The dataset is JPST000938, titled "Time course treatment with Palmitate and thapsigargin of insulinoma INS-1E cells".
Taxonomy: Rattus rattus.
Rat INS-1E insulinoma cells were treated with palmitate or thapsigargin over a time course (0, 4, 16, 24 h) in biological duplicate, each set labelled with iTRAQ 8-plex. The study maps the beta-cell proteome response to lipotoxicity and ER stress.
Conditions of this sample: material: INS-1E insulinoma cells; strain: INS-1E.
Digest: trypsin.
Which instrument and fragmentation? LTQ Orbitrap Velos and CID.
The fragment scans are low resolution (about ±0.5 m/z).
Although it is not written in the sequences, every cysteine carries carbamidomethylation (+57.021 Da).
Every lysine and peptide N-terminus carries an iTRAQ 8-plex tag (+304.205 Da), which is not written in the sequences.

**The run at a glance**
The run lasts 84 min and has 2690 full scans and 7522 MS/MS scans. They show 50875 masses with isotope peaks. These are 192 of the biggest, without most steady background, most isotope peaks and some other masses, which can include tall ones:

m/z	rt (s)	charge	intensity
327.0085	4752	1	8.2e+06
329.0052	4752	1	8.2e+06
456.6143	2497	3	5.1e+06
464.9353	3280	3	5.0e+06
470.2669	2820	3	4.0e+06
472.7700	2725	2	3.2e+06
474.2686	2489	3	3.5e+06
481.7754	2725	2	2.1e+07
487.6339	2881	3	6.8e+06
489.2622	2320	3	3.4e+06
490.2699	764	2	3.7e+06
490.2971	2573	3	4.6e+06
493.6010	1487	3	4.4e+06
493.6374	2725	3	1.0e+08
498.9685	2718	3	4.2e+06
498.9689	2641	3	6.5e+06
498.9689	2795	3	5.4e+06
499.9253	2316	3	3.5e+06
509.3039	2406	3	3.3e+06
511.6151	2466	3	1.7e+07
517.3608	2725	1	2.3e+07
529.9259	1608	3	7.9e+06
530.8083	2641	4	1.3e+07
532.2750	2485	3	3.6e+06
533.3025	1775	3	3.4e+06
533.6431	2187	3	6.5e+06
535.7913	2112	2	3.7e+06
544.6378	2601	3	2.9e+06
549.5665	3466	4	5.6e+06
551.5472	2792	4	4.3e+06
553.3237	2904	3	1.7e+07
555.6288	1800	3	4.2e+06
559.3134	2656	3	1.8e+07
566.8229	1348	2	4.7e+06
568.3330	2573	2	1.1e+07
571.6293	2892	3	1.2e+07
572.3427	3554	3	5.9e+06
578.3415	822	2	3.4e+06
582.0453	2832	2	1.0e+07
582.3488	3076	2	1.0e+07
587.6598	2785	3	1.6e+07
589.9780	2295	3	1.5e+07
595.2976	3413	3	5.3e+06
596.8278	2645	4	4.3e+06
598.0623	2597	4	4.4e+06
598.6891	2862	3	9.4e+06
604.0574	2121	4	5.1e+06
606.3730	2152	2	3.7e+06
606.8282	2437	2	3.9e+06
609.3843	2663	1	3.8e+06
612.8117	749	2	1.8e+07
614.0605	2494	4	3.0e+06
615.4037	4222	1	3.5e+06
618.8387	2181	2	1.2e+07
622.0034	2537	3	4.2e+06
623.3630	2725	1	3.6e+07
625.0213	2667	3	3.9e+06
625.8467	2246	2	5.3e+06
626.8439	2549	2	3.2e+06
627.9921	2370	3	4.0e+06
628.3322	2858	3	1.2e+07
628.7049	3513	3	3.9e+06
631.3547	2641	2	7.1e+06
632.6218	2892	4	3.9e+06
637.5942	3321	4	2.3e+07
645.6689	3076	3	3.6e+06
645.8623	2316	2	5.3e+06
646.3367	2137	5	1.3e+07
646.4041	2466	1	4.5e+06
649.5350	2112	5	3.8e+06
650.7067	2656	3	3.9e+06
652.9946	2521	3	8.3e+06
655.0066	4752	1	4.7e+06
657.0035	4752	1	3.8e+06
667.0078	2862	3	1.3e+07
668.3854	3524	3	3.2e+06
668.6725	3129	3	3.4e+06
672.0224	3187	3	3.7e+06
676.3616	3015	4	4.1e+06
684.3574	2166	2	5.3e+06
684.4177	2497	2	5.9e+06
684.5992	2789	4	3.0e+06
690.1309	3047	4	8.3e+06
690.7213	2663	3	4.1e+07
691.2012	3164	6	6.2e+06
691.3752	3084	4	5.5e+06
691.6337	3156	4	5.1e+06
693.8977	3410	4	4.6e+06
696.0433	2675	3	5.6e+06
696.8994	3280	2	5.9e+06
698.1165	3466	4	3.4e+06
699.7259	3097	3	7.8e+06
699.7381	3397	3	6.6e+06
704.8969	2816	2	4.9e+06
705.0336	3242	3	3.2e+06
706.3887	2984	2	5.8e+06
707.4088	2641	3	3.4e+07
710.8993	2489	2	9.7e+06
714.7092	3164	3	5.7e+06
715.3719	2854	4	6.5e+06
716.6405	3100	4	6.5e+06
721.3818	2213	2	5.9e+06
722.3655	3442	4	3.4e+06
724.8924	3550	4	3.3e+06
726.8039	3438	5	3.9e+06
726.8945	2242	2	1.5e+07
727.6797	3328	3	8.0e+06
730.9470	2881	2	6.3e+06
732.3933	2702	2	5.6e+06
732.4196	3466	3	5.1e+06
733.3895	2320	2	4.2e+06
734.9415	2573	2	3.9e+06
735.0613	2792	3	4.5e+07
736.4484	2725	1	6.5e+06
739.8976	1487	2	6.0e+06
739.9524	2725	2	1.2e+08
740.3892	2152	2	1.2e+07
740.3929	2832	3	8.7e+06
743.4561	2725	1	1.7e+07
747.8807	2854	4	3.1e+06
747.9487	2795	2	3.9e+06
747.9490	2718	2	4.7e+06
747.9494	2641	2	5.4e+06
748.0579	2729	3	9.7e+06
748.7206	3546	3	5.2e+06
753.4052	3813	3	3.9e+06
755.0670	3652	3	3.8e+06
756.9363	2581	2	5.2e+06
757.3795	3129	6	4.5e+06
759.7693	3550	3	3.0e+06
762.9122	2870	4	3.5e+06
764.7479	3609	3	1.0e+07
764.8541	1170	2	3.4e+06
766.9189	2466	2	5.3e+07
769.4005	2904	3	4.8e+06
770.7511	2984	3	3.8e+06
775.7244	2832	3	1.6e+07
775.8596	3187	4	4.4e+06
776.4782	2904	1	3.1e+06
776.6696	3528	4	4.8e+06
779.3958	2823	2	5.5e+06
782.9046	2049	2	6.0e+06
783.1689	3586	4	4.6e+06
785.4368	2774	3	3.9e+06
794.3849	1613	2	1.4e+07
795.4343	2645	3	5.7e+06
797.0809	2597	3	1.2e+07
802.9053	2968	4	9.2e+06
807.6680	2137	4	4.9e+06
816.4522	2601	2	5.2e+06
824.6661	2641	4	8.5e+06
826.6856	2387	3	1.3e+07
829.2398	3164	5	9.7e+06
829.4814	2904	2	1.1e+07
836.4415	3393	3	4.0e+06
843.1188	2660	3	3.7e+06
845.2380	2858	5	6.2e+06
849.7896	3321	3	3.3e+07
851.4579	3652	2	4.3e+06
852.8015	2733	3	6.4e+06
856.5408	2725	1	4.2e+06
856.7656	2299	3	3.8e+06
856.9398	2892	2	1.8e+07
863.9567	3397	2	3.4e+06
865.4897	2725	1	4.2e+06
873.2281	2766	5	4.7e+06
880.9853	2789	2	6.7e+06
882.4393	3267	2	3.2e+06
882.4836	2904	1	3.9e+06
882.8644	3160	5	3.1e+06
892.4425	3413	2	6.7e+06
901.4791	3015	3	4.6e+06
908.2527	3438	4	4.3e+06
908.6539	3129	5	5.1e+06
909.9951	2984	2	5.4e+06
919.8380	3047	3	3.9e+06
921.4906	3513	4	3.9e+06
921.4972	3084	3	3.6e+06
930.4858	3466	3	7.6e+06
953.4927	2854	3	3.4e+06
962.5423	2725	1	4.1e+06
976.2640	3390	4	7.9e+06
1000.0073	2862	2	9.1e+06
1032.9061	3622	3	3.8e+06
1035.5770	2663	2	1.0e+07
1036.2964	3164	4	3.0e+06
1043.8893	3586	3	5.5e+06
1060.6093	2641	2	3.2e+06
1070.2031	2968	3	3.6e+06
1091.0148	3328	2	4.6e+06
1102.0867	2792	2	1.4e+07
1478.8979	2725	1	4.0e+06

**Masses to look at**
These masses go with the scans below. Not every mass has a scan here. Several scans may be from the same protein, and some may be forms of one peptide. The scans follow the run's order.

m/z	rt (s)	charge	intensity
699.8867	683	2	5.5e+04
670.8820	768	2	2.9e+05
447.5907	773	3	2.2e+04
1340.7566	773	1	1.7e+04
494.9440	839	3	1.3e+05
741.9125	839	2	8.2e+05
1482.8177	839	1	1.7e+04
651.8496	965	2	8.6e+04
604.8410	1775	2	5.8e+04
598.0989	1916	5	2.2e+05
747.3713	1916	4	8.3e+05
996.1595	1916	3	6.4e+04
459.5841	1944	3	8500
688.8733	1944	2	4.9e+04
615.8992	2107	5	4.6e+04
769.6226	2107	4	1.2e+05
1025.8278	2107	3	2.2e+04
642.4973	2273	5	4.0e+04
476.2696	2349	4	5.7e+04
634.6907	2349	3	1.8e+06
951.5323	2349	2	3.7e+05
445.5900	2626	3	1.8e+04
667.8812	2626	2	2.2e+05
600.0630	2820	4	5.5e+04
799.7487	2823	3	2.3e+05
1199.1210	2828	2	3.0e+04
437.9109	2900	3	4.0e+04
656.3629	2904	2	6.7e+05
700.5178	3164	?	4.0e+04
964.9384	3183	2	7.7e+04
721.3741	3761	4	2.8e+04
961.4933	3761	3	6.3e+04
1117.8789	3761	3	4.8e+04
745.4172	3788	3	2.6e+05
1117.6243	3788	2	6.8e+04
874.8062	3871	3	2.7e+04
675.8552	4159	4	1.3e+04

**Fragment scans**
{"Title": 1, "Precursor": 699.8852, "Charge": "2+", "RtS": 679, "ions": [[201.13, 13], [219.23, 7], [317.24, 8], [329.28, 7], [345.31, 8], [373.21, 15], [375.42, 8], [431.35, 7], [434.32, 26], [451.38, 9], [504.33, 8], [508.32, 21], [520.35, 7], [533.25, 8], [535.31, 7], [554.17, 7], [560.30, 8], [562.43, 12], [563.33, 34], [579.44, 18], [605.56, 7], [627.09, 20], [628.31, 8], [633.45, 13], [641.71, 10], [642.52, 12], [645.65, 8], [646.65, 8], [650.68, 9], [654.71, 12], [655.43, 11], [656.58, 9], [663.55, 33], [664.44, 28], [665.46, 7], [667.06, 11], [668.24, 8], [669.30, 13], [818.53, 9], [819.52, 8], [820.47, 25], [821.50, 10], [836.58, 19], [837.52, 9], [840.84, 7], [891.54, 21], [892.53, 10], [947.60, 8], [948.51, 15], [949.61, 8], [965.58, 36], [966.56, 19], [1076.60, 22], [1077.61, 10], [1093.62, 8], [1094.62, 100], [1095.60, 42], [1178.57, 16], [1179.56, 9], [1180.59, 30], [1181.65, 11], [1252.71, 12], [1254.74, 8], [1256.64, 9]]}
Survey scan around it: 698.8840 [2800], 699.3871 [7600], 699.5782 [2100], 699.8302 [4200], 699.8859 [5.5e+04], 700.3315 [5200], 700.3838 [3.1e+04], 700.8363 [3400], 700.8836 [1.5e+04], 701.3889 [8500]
Peak annotations: 451.38 = y1 +K; 508.32 = y2 +G; 579.44 = y3 +A; 836.58 = y5 +EQ; 965.58 = y6 +E; 434.32 = b1 +E; 563.33 = b2 +E; 820.47 = b4 +EQ; 891.54 = b5 +A; 948.51 = b6 +G; 562.43 = y3-NH3; 818.53 = y5-H2O; 947.60 = y6-H2O; 535.31 = a2; 821.50 = b4 iso1; 837.52 = y5 iso1; 892.53 = b5 iso1; 949.61 = b6 iso1; 966.56 = y6 iso1
ID: EEEQAGK
Certainty: high, 95%
Protein: Arsenite-resistance protein 2 (Srrt, A0A8I6AM26, Rattus norvegicus) (or a close relative)

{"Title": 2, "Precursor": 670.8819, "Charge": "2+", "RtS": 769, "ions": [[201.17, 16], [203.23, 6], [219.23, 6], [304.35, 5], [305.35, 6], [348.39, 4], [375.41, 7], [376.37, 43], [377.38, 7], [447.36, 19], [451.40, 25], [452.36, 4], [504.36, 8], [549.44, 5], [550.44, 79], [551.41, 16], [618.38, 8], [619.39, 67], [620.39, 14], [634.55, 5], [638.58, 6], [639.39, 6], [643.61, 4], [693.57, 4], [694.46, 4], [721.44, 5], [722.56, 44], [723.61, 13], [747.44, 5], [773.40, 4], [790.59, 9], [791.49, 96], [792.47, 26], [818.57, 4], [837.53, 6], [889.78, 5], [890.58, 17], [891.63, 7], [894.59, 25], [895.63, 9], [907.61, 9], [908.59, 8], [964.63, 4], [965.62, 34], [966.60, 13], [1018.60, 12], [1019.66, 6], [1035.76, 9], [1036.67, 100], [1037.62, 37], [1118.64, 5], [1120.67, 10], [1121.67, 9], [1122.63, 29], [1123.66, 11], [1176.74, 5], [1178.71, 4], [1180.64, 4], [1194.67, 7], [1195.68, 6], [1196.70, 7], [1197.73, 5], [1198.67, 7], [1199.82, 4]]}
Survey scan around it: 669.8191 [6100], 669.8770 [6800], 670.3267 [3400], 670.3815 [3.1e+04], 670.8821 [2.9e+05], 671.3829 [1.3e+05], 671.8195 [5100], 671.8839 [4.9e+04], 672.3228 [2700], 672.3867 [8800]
Peak annotations: 451.40 = y1 +K; 550.44 = y2 +V; 722.56 = y4 +GD; 837.53 = y5 +D; 894.59 = y6 +G; 965.62 = y7 +A; 376.37 = b1 +A; 447.36 = b2 +A; 504.36 = b3 +G; 619.39 = b4 +D; 791.49 = b6 +GD; 890.58 = b7 +V; 773.40 = b6-H2O; 348.39 = a1; 377.38 = b1 iso1; 452.36 = y1 iso1; 551.41 = y2 iso1; 620.39 = b4 iso1; 723.61 = y4 iso1; 792.47 = b6 iso1; 891.63 = b7 iso1; 895.63 = y6 iso1; 966.60 = y7 iso1
ID: AAGDGDVK
Certainty: very high, 99%
Protein: Membrane-associated progesterone receptor component 2 (Pgrmc2, Q5XIU9, Rattus norvegicus)

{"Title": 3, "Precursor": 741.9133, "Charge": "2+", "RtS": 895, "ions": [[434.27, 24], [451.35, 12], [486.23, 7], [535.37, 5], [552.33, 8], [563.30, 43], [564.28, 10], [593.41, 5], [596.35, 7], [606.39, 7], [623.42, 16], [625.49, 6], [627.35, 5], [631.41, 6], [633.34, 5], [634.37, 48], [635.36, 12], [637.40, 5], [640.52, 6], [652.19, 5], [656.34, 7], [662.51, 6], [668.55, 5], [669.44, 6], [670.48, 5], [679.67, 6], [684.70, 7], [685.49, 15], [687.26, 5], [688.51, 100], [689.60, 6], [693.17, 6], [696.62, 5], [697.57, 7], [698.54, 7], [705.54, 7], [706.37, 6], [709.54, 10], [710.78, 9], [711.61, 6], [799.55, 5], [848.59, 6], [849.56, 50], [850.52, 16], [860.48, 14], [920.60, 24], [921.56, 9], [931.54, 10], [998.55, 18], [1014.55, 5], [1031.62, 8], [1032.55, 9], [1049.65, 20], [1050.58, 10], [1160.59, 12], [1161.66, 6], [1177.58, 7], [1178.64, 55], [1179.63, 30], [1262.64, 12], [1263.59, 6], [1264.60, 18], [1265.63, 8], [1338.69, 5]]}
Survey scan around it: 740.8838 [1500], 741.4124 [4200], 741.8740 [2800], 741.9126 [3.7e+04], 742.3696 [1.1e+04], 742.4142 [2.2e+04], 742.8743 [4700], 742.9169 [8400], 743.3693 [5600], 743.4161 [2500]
Peak annotations: 451.35 = y1 +K; 552.33 = y2 +T; 623.42 = y3 +A; 849.56 = y5 +PE; 920.60 = y6 +A; 1049.65 = y7 +E; 434.27 = b1 +E; 563.30 = b2 +E; 634.37 = b3 +A; 860.48 = b5 +PE; 931.54 = b6 +A; 1032.55 = b7 +T; 1031.62 = y7-H2O; 1014.55 = b7-H2O; 564.28 = b2 iso1; 635.36 = b3 iso1; 850.52 = y5 iso1; 921.56 = y6 iso1; 1050.58 = y7 iso1
ID: EEAPEATK
Certainty: very high, 99%
Protein: Microtubule-associated protein 1B (Map1b, P15205, Rattus norvegicus)

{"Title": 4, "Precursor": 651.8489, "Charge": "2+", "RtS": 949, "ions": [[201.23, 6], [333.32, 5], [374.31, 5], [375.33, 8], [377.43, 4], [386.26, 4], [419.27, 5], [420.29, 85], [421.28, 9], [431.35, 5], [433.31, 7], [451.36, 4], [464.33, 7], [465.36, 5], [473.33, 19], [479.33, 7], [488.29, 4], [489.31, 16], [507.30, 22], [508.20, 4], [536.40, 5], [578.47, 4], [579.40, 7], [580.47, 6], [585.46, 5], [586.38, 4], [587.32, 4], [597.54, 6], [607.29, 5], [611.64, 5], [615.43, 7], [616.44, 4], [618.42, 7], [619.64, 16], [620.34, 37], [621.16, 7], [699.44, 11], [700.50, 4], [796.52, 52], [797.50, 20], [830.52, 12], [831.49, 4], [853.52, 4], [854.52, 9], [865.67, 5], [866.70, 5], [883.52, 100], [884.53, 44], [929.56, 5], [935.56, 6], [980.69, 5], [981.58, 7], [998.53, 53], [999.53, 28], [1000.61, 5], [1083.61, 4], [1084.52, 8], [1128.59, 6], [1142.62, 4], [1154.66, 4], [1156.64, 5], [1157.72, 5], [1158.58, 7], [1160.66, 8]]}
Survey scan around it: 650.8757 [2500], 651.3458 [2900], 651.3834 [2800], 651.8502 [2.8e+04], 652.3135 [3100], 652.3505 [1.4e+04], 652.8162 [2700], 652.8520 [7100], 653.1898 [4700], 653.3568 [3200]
Peak annotations: 374.31 = y4; 473.33 = y5 +V; 699.44 = y7 +PE; 796.52 = y8 +P; 883.52 = y9 +S; 420.29 = b1 +D; 507.30 = b2 +S; 830.52 = b5 +PPE; 929.56 = b6 +V; 1000.61 = b7 +A; 1128.59 = b9 +GA; 489.31 = b2-H2O; 479.33 = a2; 421.28 = b1 iso1; 508.20 = b2 iso1; 700.50 = y7 iso1; 797.50 = y8 iso1; 831.49 = b5 iso1; 884.53 = y9 iso1
ID: DSPPEVAGAR
Certainty: very high, 99%
Protein: Probable arginine--tRNA ligase, mitochondrial (Rars2, B0BNA3, Rattus norvegicus)

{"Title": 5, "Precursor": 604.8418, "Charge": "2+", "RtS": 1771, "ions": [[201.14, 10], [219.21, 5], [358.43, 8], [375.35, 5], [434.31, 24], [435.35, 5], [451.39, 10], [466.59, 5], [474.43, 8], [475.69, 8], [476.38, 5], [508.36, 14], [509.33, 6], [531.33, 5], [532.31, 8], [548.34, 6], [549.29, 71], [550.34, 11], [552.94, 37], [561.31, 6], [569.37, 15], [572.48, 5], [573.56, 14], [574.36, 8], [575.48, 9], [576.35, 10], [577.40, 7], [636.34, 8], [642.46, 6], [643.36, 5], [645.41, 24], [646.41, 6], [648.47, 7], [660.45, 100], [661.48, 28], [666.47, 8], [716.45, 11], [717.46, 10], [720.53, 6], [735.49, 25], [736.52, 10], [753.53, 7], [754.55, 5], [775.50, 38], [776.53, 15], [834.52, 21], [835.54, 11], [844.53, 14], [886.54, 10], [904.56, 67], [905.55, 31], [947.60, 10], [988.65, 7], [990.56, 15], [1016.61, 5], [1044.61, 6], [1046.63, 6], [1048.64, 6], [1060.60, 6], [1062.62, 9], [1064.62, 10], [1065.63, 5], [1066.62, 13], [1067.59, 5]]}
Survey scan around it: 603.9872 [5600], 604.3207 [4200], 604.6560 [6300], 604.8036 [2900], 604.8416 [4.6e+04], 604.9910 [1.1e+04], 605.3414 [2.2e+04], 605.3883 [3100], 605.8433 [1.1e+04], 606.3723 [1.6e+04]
Peak annotations: 375.35 = y3 +LSR; 474.43 = y4 +V; 573.56 = y5 +V; 660.45 = y6 +S; 775.50 = y7 +D; 434.31 = b1 +E; 549.29 = b2 +D; 636.34 = b3 +S; 735.49 = b4 +V; 834.52 = b5 +V; 947.60 = b6 +L; 642.46 = y6-H2O; 531.33 = b2-H2O; 532.31 = b2-NH3; 1016.61 = b7-H2O; 435.35 = b1 iso1; 550.34 = b2 iso1; 661.48 = y6 iso1; 736.52 = b4 iso1; 776.53 = y7 iso1; 835.54 = b5 iso1
ID: EDSVVLSR
Certainty: very high, 99%
Protein: Up-regulator of cell proliferation (Urgcp, A0A8I6AE57, Rattus norvegicus)

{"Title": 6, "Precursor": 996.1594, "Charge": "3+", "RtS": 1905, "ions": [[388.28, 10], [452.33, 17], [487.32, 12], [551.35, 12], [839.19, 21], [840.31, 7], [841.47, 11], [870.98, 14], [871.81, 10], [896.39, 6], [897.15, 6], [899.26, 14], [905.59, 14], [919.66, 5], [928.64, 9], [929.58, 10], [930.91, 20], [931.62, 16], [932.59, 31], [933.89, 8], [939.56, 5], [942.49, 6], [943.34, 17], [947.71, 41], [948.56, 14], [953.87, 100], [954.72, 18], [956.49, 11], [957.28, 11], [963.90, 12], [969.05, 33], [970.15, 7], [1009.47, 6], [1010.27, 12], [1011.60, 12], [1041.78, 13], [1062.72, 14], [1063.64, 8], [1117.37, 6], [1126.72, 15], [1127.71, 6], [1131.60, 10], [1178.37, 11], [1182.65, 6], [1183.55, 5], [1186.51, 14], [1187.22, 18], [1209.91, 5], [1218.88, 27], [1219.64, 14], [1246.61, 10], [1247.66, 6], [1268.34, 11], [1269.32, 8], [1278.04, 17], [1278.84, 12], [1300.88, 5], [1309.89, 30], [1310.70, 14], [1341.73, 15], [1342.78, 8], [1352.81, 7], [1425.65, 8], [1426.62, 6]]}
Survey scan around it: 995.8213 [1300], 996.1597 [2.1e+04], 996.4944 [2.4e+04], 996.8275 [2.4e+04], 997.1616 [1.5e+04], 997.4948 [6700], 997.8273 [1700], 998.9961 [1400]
Peak annotations: 1011.60 = y5; 1126.72 = y6 +D; 870.98 = y11++; 928.64 = y12++ +D; 1041.78 = y14++ +PE; 1218.88 = y17++ +PQE; 1268.34 = y18++ +V; 452.33 = b1 +M(ox); 551.35 = b2 +V; 905.59 = b5 +PQE; 1131.60 = b7 +PE; 1246.61 = b8 +D; 930.91 = b13++; 1117.37 = b16++ +DQE; 919.66 = y12-H2O++; 1209.91 = y17-H2O++; 1127.71 = y6 iso1; 1247.66 = b8 iso1
ID: M(ox)VPQEPEDRLETDDQEM(ox)KR
Certainty: very high, 99%
Protein: Calcium/calmodulin-dependent protein kinase type IV (Camk4, P13234, Rattus norvegicus)

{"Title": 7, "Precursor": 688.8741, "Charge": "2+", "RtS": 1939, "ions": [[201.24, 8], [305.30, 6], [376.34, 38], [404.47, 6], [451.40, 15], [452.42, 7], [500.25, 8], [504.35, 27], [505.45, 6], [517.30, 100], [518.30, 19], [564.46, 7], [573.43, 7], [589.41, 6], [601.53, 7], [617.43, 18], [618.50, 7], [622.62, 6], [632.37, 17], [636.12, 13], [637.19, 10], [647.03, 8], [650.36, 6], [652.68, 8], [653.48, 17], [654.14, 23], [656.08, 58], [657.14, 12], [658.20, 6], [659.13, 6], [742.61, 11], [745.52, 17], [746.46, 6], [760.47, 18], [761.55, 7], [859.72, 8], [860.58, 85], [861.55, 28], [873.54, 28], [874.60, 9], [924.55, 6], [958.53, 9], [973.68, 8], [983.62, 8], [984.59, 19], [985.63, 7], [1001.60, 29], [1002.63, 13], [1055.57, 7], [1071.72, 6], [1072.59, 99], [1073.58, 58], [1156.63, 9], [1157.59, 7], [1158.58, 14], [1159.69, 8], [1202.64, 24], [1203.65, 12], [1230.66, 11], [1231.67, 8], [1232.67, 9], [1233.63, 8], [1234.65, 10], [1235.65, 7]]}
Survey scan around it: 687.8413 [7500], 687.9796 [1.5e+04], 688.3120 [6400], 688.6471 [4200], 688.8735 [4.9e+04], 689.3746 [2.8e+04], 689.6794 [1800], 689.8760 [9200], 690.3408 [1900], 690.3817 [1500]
Peak annotations: 517.30 = y4; 632.37 = y5 +D; 760.47 = y6 +Q; 873.54 = y7 +L; 1001.60 = y8 +Q; 376.34 = b1 +A; 504.35 = b2 +Q; 617.43 = b3 +L; 745.52 = b4 +Q; 860.58 = b5 +D; 973.68 = b6 +L; 1202.64 = b8 +ND; 500.25 = y4-NH3; 983.62 = y8-H2O; 984.59 = y8-NH3; 589.41 = a3; 505.45 = b2 iso1; 518.30 = y4 iso1; 618.50 = b3 iso1; 746.46 = b4 iso1; 761.55 = y6 iso1; 861.55 = b5 iso1; 874.60 = y7 iso1; 985.63 = y8-NH3 iso1; 1002.63 = y8 iso1; 1203.65 = b8 iso1
ID: AQLQDLNDR
Certainty: very high, 99%
Protein: Neurofilament light polypeptide (Nefl, P19527, Rattus norvegicus)

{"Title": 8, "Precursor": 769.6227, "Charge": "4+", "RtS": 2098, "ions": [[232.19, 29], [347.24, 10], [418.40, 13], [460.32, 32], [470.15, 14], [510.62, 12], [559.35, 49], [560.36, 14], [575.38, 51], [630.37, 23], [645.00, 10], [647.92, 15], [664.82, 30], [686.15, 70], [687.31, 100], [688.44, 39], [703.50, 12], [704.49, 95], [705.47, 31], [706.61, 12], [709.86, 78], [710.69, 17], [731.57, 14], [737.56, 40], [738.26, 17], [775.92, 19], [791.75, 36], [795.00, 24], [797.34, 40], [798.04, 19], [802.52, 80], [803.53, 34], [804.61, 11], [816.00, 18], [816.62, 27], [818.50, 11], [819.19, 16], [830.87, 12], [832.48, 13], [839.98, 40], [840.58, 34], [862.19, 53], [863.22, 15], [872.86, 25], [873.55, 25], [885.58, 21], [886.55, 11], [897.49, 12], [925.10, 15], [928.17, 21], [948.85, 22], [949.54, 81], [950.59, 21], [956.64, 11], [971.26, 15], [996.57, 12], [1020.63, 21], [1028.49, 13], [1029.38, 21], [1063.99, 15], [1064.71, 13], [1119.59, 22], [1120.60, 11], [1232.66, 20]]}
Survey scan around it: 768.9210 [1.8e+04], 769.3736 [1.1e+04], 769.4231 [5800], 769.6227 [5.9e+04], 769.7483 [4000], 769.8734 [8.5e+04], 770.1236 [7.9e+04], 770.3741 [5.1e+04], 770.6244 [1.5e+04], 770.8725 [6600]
Peak annotations: 232.19 = y2 +GR; 347.24 = y3 +D; 460.32 = y4 +L; 559.35 = y5 +V; 630.37 = y6 +A; 687.31 = y7 +G; 802.52 = y8 +D; 949.54 = y9 +M(ox); 1020.63 = y10 +A; 791.75 = y19+++; 862.19 = b9++; 897.49 = b10++ +A; 971.26 = b11++ +M(ox); 1028.49 = b12++ +D; 686.15 = b12+++; 1063.99 = b13++ +A; 709.86 = b13+++; 797.34 = b15+++ +M(ox)D; 839.98 = b17+++ +GA; 704.49 = b3 or b6++; 560.36 = y5 iso1; 688.44 = y7 iso1; 803.53 = y8 iso1; 950.59 = y9 iso1
ID: FHDKRDAEDAM(ox)DAM(ox)DGAVLDGR
Certainty: very high, 99%
Protein: Serine/arginine-rich splicing factor 2 (Srsf2, Q6PDU1, Rattus norvegicus)

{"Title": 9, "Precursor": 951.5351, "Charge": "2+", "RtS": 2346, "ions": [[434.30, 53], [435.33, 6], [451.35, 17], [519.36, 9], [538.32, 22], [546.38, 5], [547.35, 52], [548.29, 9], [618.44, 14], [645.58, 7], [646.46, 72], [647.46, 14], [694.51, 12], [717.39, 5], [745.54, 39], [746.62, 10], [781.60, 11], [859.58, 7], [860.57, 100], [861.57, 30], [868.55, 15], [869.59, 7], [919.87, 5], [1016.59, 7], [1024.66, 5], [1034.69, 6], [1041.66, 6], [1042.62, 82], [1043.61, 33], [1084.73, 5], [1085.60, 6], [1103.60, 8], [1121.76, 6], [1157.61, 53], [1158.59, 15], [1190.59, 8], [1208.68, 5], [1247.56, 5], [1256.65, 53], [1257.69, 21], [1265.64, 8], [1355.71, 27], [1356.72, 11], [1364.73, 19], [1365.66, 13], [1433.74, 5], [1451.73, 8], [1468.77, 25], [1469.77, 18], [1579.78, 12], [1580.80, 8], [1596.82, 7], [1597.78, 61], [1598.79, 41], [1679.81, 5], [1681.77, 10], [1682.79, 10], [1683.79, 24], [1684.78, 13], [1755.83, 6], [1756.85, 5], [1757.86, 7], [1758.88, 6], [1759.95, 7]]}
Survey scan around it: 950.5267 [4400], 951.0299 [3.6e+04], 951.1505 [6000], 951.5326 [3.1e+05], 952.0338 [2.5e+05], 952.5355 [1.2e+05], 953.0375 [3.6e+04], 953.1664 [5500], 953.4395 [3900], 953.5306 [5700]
Peak annotations: 451.35 = y1 +K; 538.32 = y2 +S; 694.51 = y4 +GV; 781.60 = y5 +S; 868.55 = y6 +S; 1042.62 = y8 +SS; 1157.61 = y9 +D; 1256.65 = y10 +V; 1355.71 = y11 +V; 1468.77 = y12 +L; 434.30 = b1 +E; 547.35 = b2 +L; 646.46 = b3 +V; 745.54 = b4 +V; 860.57 = b5 +D; 1034.69 = b7 +SS; 1121.76 = b8 +S; 1208.68 = b9 +S; 1265.64 = b10 +G; 1364.73 = b11 +V; 1451.73 = b12 +S; 1024.66 = y8-H2O; 1016.59 = b7-H2O; 1103.60 = b8-H2O; 1190.59 = b9-H2O; 1247.56 = b10-H2O; 1433.74 = b12-H2O; 519.36 = a2; 618.44 = a3; 435.33 = b1 iso1; 548.29 = b2 iso1; 647.46 = b3 iso1; 746.62 = b4 iso1; 861.57 = b5 iso1; 869.59 = y6 iso1; 1043.61 = y8 iso1; 1158.59 = y9 iso1; 1257.69 = y10 iso1; 1356.72 = y11 iso1; 1365.66 = b11 iso1; 1469.77 = y12 iso1
ID: ELVVDSSSSGVSK
Certainty: very high, 99%
Protein: La-related protein 7 (Larp7, Q5XI01, Rattus norvegicus)

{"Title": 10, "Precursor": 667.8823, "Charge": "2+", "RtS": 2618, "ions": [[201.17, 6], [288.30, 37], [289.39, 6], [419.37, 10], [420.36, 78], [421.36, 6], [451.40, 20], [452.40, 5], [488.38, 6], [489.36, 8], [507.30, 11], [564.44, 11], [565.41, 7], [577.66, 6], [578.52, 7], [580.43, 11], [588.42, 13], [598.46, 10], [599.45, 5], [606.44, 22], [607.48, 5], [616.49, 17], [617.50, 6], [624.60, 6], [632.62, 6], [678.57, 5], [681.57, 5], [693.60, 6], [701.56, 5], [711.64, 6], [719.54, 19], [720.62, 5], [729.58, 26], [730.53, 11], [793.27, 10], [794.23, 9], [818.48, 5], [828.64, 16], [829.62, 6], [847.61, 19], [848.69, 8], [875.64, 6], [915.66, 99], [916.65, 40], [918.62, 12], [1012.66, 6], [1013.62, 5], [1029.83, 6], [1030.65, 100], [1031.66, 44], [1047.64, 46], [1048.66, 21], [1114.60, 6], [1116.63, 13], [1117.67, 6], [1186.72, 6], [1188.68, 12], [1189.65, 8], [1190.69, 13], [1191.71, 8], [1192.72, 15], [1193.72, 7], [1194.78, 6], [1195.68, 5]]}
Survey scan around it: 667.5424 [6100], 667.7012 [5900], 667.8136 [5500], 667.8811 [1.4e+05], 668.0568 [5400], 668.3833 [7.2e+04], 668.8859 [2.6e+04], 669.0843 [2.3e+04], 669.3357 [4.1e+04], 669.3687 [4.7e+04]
Peak annotations: 288.30 = y2 +LR; 488.38 = y4 +AE; 616.49 = y5 +Q; 729.58 = y6 +I; 828.64 = y7 +V; 915.66 = y8 +S; 420.36 = b1 +D; 507.30 = b2 +S; 606.44 = b3 +V; 719.54 = b4 +I; 847.61 = b5 +Q; 918.62 = b6 +A; 1047.64 = b7 +E; 598.46 = y5-H2O; 711.64 = y6-H2O; 489.36 = b2-H2O; 588.42 = b3-H2O; 701.56 = b4-H2O; 1030.65 = b7-NH3; 578.52 = a3; 421.36 = b1 iso1; 607.48 = b3 iso1; 617.50 = y5 iso1; 720.62 = b4 iso1; 730.53 = y6 iso1; 848.69 = b5 iso1; 916.65 = y8 iso1; 1031.66 = b7-NH3 iso1; 1048.66 = b7 iso1
ID: DSVIQAELR
Certainty: very high, 99%
Protein: Leucine-rich repeat-containing protein 14 (Lrrc14, Q569B5, Rattus norvegicus)

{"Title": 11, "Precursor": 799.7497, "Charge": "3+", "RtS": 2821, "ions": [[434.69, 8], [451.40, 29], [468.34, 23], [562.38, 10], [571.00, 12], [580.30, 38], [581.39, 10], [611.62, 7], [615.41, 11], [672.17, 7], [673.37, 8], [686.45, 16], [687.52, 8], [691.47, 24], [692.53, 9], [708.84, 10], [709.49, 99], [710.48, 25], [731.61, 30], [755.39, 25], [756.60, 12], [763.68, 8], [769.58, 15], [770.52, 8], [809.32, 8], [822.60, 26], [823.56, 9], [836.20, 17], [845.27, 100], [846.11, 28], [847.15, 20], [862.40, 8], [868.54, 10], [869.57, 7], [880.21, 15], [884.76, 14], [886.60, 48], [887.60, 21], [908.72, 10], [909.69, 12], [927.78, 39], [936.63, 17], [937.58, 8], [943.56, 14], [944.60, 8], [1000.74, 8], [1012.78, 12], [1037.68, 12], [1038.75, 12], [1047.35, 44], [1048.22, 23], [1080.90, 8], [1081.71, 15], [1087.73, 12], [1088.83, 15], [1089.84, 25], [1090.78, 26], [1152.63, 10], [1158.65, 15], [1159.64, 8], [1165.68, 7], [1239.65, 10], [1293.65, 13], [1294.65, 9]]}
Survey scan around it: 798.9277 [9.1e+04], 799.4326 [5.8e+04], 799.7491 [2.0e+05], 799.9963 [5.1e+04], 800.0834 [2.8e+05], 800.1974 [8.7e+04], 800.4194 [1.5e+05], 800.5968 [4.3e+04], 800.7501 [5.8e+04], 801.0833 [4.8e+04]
Peak annotations: 451.40 = y1 +K; 709.49 = y3 +EE; 822.60 = y4 +I; 936.63 = y5 +N; 1037.68 = y6 +T; 1152.63 = y7 +D; 1239.65 = y8 +S; 468.34 = b1 +Y; 615.41 = b2 +F; 686.45 = b3 +A; 886.60 = b5 +TV; 943.56 = b6 +G; 1000.74 = b7 +G; 1087.73 = b8 +S; 1158.65 = b9 +A; 731.61 = b12++ +SDT; 845.27 = b14++ +NI; 909.69 = b15++ +E; 562.38 = y2-H2O; 691.47 = y3-H2O; 611.62 = y8-H2O++; 868.54 = b5-H2O; 571.00 = b9-H2O++; 672.17 = b11-H2O++; 836.20 = b14-H2O++; 580.30 = y2 or b9++; 687.52 = b3 iso1; 692.53 = y3-H2O iso1; 710.48 = y3 iso1; 823.56 = y4 iso1; 869.57 = b5-H2O iso1; 887.60 = b5 iso1; 937.58 = y5 iso1; 944.60 = b6 iso1; 1159.64 = b9 iso1
ID: YFATVGGSASDTNIEEK
Certainty: very high, 99%
Protein: Unconventional myosin-Vb (Myo5b, P70569, Rattus norvegicus)

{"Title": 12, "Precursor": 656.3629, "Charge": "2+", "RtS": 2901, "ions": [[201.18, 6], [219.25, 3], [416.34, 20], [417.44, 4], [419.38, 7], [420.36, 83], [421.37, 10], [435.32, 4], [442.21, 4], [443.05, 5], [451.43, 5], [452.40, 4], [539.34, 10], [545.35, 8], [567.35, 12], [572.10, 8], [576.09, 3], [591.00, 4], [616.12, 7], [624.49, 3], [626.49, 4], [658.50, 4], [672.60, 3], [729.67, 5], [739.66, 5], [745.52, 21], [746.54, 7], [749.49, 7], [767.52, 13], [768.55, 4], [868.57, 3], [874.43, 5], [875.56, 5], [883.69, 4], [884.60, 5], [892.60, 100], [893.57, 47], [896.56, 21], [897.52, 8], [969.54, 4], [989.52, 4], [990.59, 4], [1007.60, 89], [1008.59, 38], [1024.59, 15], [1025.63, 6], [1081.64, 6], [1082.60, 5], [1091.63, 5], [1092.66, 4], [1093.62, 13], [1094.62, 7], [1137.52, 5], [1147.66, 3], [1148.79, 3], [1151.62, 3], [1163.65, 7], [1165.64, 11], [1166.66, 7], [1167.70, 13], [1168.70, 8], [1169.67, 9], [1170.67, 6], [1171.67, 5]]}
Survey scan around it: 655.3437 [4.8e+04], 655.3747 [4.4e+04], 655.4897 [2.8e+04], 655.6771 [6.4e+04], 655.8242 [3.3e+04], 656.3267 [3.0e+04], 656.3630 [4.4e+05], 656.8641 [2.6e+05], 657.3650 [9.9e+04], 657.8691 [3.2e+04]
Peak annotations: 416.34 = y3 +QLR; 545.35 = y4 +E; 658.50 = y5 +L; 745.52 = y6 +S; 892.60 = y7 +F; 420.36 = b1 +D; 567.35 = b2 +F; 767.52 = b4 +SL; 896.56 = b5 +E; 1024.59 = b6 +Q; 749.49 = b4-H2O; 1007.60 = b6-NH3; 539.34 = a2; 626.49 = a3; 868.57 = a5; 417.44 = y3 iso1; 421.37 = b1 iso1; 746.54 = y6 iso1; 768.55 = b4 iso1; 893.57 = y7 iso1; 897.52 = b5 iso1; 1008.59 = b6-NH3 iso1; 1025.63 = b6 iso1
ID: DFSLEQLR
Certainty: very high, 99%
Protein: Membrane-associated progesterone receptor component 2 (Pgrmc2, Q5XIU9, Rattus norvegicus)

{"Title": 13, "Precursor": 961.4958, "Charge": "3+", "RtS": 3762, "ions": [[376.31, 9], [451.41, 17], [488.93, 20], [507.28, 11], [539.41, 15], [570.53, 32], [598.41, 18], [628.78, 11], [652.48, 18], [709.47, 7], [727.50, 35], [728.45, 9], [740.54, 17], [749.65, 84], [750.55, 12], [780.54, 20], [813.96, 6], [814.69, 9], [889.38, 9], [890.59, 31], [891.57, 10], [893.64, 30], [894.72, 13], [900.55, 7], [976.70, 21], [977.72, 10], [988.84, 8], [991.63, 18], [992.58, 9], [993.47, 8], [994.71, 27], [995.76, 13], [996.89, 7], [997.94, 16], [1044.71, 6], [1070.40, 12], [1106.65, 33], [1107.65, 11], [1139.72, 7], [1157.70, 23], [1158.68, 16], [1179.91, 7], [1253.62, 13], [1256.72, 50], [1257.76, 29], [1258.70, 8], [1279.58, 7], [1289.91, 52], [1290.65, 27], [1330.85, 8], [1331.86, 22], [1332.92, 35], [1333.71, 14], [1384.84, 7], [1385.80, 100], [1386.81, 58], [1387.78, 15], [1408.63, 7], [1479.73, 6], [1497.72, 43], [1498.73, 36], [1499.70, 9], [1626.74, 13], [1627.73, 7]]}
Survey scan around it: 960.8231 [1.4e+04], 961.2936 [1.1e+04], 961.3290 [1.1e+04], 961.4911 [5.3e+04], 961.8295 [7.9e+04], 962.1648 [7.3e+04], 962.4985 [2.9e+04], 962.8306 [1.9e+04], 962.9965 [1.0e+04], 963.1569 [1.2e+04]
Peak annotations: 451.41 = y1 +K; 598.41 = y2 +M(ox); 727.50 = y3 +E; 890.59 = y4 +Y; 991.63 = y5 +T; 1106.65 = y6 +D; 1253.62 = y7 +F; 1497.72 = y9 +PF; 749.65 = y9++; 1626.74 = y10 +E; 813.96 = y10++; 376.31 = b1 +A; 539.41 = b2 +Y; 652.48 = b3 +I; 780.54 = b4 +Q; 893.64 = b5 +I; 994.71 = b6 +T; 1157.70 = b7 +Y; 1256.72 = b8 +V; 1385.80 = b9 +E; 889.38 = b12++ +PFF; 709.47 = y3-H2O; 1479.73 = y9-H2O; 740.54 = y9-H2O++; 976.70 = b6-H2O; 1139.72 = b7-H2O; 728.45 = y3 iso1; 891.57 = y4 iso1; 894.72 = b5 iso1; 977.72 = b6-H2O iso1; 992.58 = y5 iso1; 1107.65 = y6 iso1; 1158.68 = b7 iso1; 1257.76 = b8 iso1; 1386.81 = b9 iso1; 1498.73 = y9 iso1; 1627.73 = y10 iso1
ID: AYIQITYVEPFFDTYEM(ox)K
Certainty: very high, 99%
Protein: Dedicator of cytokinesis 7 (Dock7, A0A8I6ACL2, Rattus norvegicus)

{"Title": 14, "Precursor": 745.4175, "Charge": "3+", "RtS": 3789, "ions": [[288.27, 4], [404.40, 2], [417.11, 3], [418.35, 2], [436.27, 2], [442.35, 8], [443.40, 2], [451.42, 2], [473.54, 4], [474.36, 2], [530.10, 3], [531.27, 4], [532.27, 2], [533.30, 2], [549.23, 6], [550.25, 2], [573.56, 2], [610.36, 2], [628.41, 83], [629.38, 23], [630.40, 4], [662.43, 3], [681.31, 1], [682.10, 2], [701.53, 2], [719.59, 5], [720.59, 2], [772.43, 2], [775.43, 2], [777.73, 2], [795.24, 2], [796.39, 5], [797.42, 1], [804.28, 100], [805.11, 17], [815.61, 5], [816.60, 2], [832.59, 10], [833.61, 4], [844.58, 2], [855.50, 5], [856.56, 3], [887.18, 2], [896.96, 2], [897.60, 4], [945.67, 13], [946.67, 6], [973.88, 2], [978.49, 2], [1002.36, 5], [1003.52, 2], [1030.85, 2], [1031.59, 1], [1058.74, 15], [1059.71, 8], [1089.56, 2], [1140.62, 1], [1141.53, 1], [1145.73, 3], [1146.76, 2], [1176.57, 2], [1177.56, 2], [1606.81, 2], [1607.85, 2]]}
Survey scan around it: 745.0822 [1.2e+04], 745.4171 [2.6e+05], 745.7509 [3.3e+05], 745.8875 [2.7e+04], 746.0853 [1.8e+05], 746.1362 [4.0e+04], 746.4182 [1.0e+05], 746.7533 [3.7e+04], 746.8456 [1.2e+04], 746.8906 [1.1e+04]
Peak annotations: 288.27 = y2 +LR; 531.27 = y5 +GGE; 628.41 = y6 +P; 855.50 = y8 +NL; 1089.56 = y10 +SM(ox); 1176.57 = y11 +S; 719.59 = b4; 832.59 = b5 +L; 945.67 = b6 +L; 1058.74 = b7 +L; 1145.73 = b8 +S; 573.56 = b8++; 804.28 = b12++; 701.53 = b4-H2O; 795.24 = b12-H2O++; 629.38 = y6 iso1; 720.59 = b4 iso1; 833.61 = b5 iso1; 856.56 = y8 iso1; 946.67 = b6 iso1; 1059.71 = b7 iso1; 1146.76 = b8 iso1; 1177.56 = y11 iso1
ID: LDSVLLLSSM(ox)NLPGGELR
Certainty: very high, 99%
Protein: Exosome complex component RRP4 (Exosc2, A6JU28, Rattus norvegicus)

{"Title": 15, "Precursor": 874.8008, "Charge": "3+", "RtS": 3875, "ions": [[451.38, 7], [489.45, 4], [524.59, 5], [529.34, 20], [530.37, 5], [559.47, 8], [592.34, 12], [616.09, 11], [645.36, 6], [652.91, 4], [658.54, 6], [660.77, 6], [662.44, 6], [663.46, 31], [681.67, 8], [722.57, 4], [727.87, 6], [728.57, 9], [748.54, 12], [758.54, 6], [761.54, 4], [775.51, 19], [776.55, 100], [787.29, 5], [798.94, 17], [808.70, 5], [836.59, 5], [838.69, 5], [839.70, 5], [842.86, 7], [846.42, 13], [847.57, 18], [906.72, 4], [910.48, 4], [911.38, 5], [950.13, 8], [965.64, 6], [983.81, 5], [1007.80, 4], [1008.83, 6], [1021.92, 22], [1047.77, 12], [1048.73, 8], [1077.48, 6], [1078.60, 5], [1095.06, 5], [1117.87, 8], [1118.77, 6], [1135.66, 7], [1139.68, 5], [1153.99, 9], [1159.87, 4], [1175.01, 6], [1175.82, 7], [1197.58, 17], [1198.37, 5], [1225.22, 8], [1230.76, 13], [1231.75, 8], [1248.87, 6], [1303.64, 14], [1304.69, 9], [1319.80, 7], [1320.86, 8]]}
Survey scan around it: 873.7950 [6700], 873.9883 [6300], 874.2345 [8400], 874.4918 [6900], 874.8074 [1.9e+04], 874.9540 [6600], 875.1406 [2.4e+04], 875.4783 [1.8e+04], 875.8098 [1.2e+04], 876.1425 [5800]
Peak annotations: 529.34 = y5; 658.54 = y6 +E; 787.29 = y7 +E; 1303.64 = y13; 1095.06 = y22++; 1248.87 = b9; 1319.80 = b10 +A; 1047.77 = b18++; 662.44 = b3-H2O; 775.51 = b4-H2O; 1230.76 = b9-H2O; 530.37 = y5 iso1; 1231.75 = b9-H2O iso1; 1304.69 = y13 iso1
ID: EVFLLAASIAPAGSGFEEPGTVR
Certainty: high, 90%
Protein: ADP-ribosylation factor like GTPase 10 (Arl10, A0A8I6AS90, Rattus norvegicus)

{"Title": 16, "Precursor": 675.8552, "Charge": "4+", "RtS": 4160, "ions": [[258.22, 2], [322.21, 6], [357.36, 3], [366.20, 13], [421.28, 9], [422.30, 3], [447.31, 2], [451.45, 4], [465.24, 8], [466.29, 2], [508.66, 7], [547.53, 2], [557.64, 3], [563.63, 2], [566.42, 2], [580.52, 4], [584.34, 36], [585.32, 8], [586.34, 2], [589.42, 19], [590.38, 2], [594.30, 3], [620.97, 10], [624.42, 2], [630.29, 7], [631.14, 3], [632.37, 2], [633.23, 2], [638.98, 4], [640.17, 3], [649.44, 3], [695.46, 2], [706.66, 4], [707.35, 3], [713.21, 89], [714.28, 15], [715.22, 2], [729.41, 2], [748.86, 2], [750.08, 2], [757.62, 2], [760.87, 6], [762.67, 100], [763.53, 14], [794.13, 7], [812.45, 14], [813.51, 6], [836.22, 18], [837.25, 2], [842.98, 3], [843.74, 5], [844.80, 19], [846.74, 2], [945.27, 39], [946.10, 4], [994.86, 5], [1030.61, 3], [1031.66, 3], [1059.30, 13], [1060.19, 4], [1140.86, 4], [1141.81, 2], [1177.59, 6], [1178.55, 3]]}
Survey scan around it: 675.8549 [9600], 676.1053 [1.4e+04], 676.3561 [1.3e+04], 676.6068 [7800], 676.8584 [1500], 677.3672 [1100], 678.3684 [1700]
Peak annotations: no assignments
ID: no reliable match

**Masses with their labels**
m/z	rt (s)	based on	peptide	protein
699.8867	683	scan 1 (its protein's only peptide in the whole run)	EEEQAGK	Srrt (or a close relative) (rests on one peptide)
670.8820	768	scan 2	AAGDGDVK	Pgrmc2
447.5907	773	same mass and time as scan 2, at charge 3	AAGDGDVK	Pgrmc2
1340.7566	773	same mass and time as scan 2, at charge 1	AAGDGDVK	Pgrmc2
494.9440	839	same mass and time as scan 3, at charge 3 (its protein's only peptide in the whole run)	EEAPEATK	Map1b (rests on one peptide)
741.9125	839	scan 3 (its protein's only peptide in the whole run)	EEAPEATK	Map1b (rests on one peptide)
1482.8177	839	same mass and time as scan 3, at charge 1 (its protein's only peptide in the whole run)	EEAPEATK	Map1b (rests on one peptide)
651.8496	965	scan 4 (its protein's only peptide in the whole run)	DSPPEVAGAR	Rars2 (rests on one peptide)
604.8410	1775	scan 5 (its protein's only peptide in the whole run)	EDSVVLSR	Urgcp (rests on one peptide)
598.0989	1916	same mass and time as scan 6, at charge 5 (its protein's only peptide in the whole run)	M(ox)VPQEPEDRLETDDQEM(ox)KR	Camk4 (rests on one peptide)
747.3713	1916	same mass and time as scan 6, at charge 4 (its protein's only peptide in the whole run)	M(ox)VPQEPEDRLETDDQEM(ox)KR	Camk4 (rests on one peptide)
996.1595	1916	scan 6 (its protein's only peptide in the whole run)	M(ox)VPQEPEDRLETDDQEM(ox)KR	Camk4 (rests on one peptide)
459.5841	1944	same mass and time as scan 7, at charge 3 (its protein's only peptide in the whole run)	AQLQDLNDR	Nefl (rests on one peptide)
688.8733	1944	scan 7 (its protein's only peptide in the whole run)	AQLQDLNDR	Nefl (rests on one peptide)
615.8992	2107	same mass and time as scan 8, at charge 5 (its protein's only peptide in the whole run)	FHDKRDAEDAM(ox)DAM(ox)DGAVLDGR	Srsf2 (rests on one peptide)
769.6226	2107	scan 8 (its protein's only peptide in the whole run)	FHDKRDAEDAM(ox)DAM(ox)DGAVLDGR	Srsf2 (rests on one peptide)
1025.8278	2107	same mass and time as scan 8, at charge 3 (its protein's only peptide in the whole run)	FHDKRDAEDAM(ox)DAM(ox)DGAVLDGR	Srsf2 (rests on one peptide)
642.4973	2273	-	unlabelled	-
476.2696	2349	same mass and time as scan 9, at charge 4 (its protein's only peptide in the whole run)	ELVVDSSSSGVSK	Larp7 (rests on one peptide)
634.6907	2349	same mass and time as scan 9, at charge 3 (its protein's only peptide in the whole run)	ELVVDSSSSGVSK	Larp7 (rests on one peptide)
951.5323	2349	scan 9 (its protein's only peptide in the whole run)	ELVVDSSSSGVSK	Larp7 (rests on one peptide)
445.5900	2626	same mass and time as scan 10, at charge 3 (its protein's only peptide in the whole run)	DSVIQAELR	Lrrc14 (rests on one peptide)
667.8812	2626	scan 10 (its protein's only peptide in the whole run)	DSVIQAELR	Lrrc14 (rests on one peptide)
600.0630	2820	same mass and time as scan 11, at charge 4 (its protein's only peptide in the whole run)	YFATVGGSASDTNIEEK	Myo5b (rests on one peptide)
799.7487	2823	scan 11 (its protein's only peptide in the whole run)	YFATVGGSASDTNIEEK	Myo5b (rests on one peptide)
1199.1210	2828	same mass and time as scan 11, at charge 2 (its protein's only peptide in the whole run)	YFATVGGSASDTNIEEK	Myo5b (rests on one peptide)
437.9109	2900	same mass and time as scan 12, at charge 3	DFSLEQLR	Pgrmc2
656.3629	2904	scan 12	DFSLEQLR	Pgrmc2
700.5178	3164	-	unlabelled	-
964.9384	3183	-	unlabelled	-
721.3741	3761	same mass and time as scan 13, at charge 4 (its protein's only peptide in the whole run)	AYIQITYVEPFFDTYEM(ox)K	Dock7 (rests on one peptide)
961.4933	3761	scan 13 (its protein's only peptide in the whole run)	AYIQITYVEPFFDTYEM(ox)K	Dock7 (rests on one peptide)
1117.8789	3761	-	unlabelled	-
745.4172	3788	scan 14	LDSVLLLSSM(ox)NLPGGELR	Exosc2
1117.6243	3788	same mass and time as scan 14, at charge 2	LDSVLLLSSM(ox)NLPGGELR	Exosc2
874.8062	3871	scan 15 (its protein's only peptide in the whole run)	EVFLLAASIAPAGSGFEEPGTVR	Arl10 (rests on one peptide)
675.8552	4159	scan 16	unlabelled	-

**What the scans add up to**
- Scans 2 and 12: 2 peptides of Membrane-associated progesterone receptor component 2 (Pgrmc2, Q5XIU9, Rattus norvegicus). These scans cover residues 2-9 and 96-103 of its 217 residues.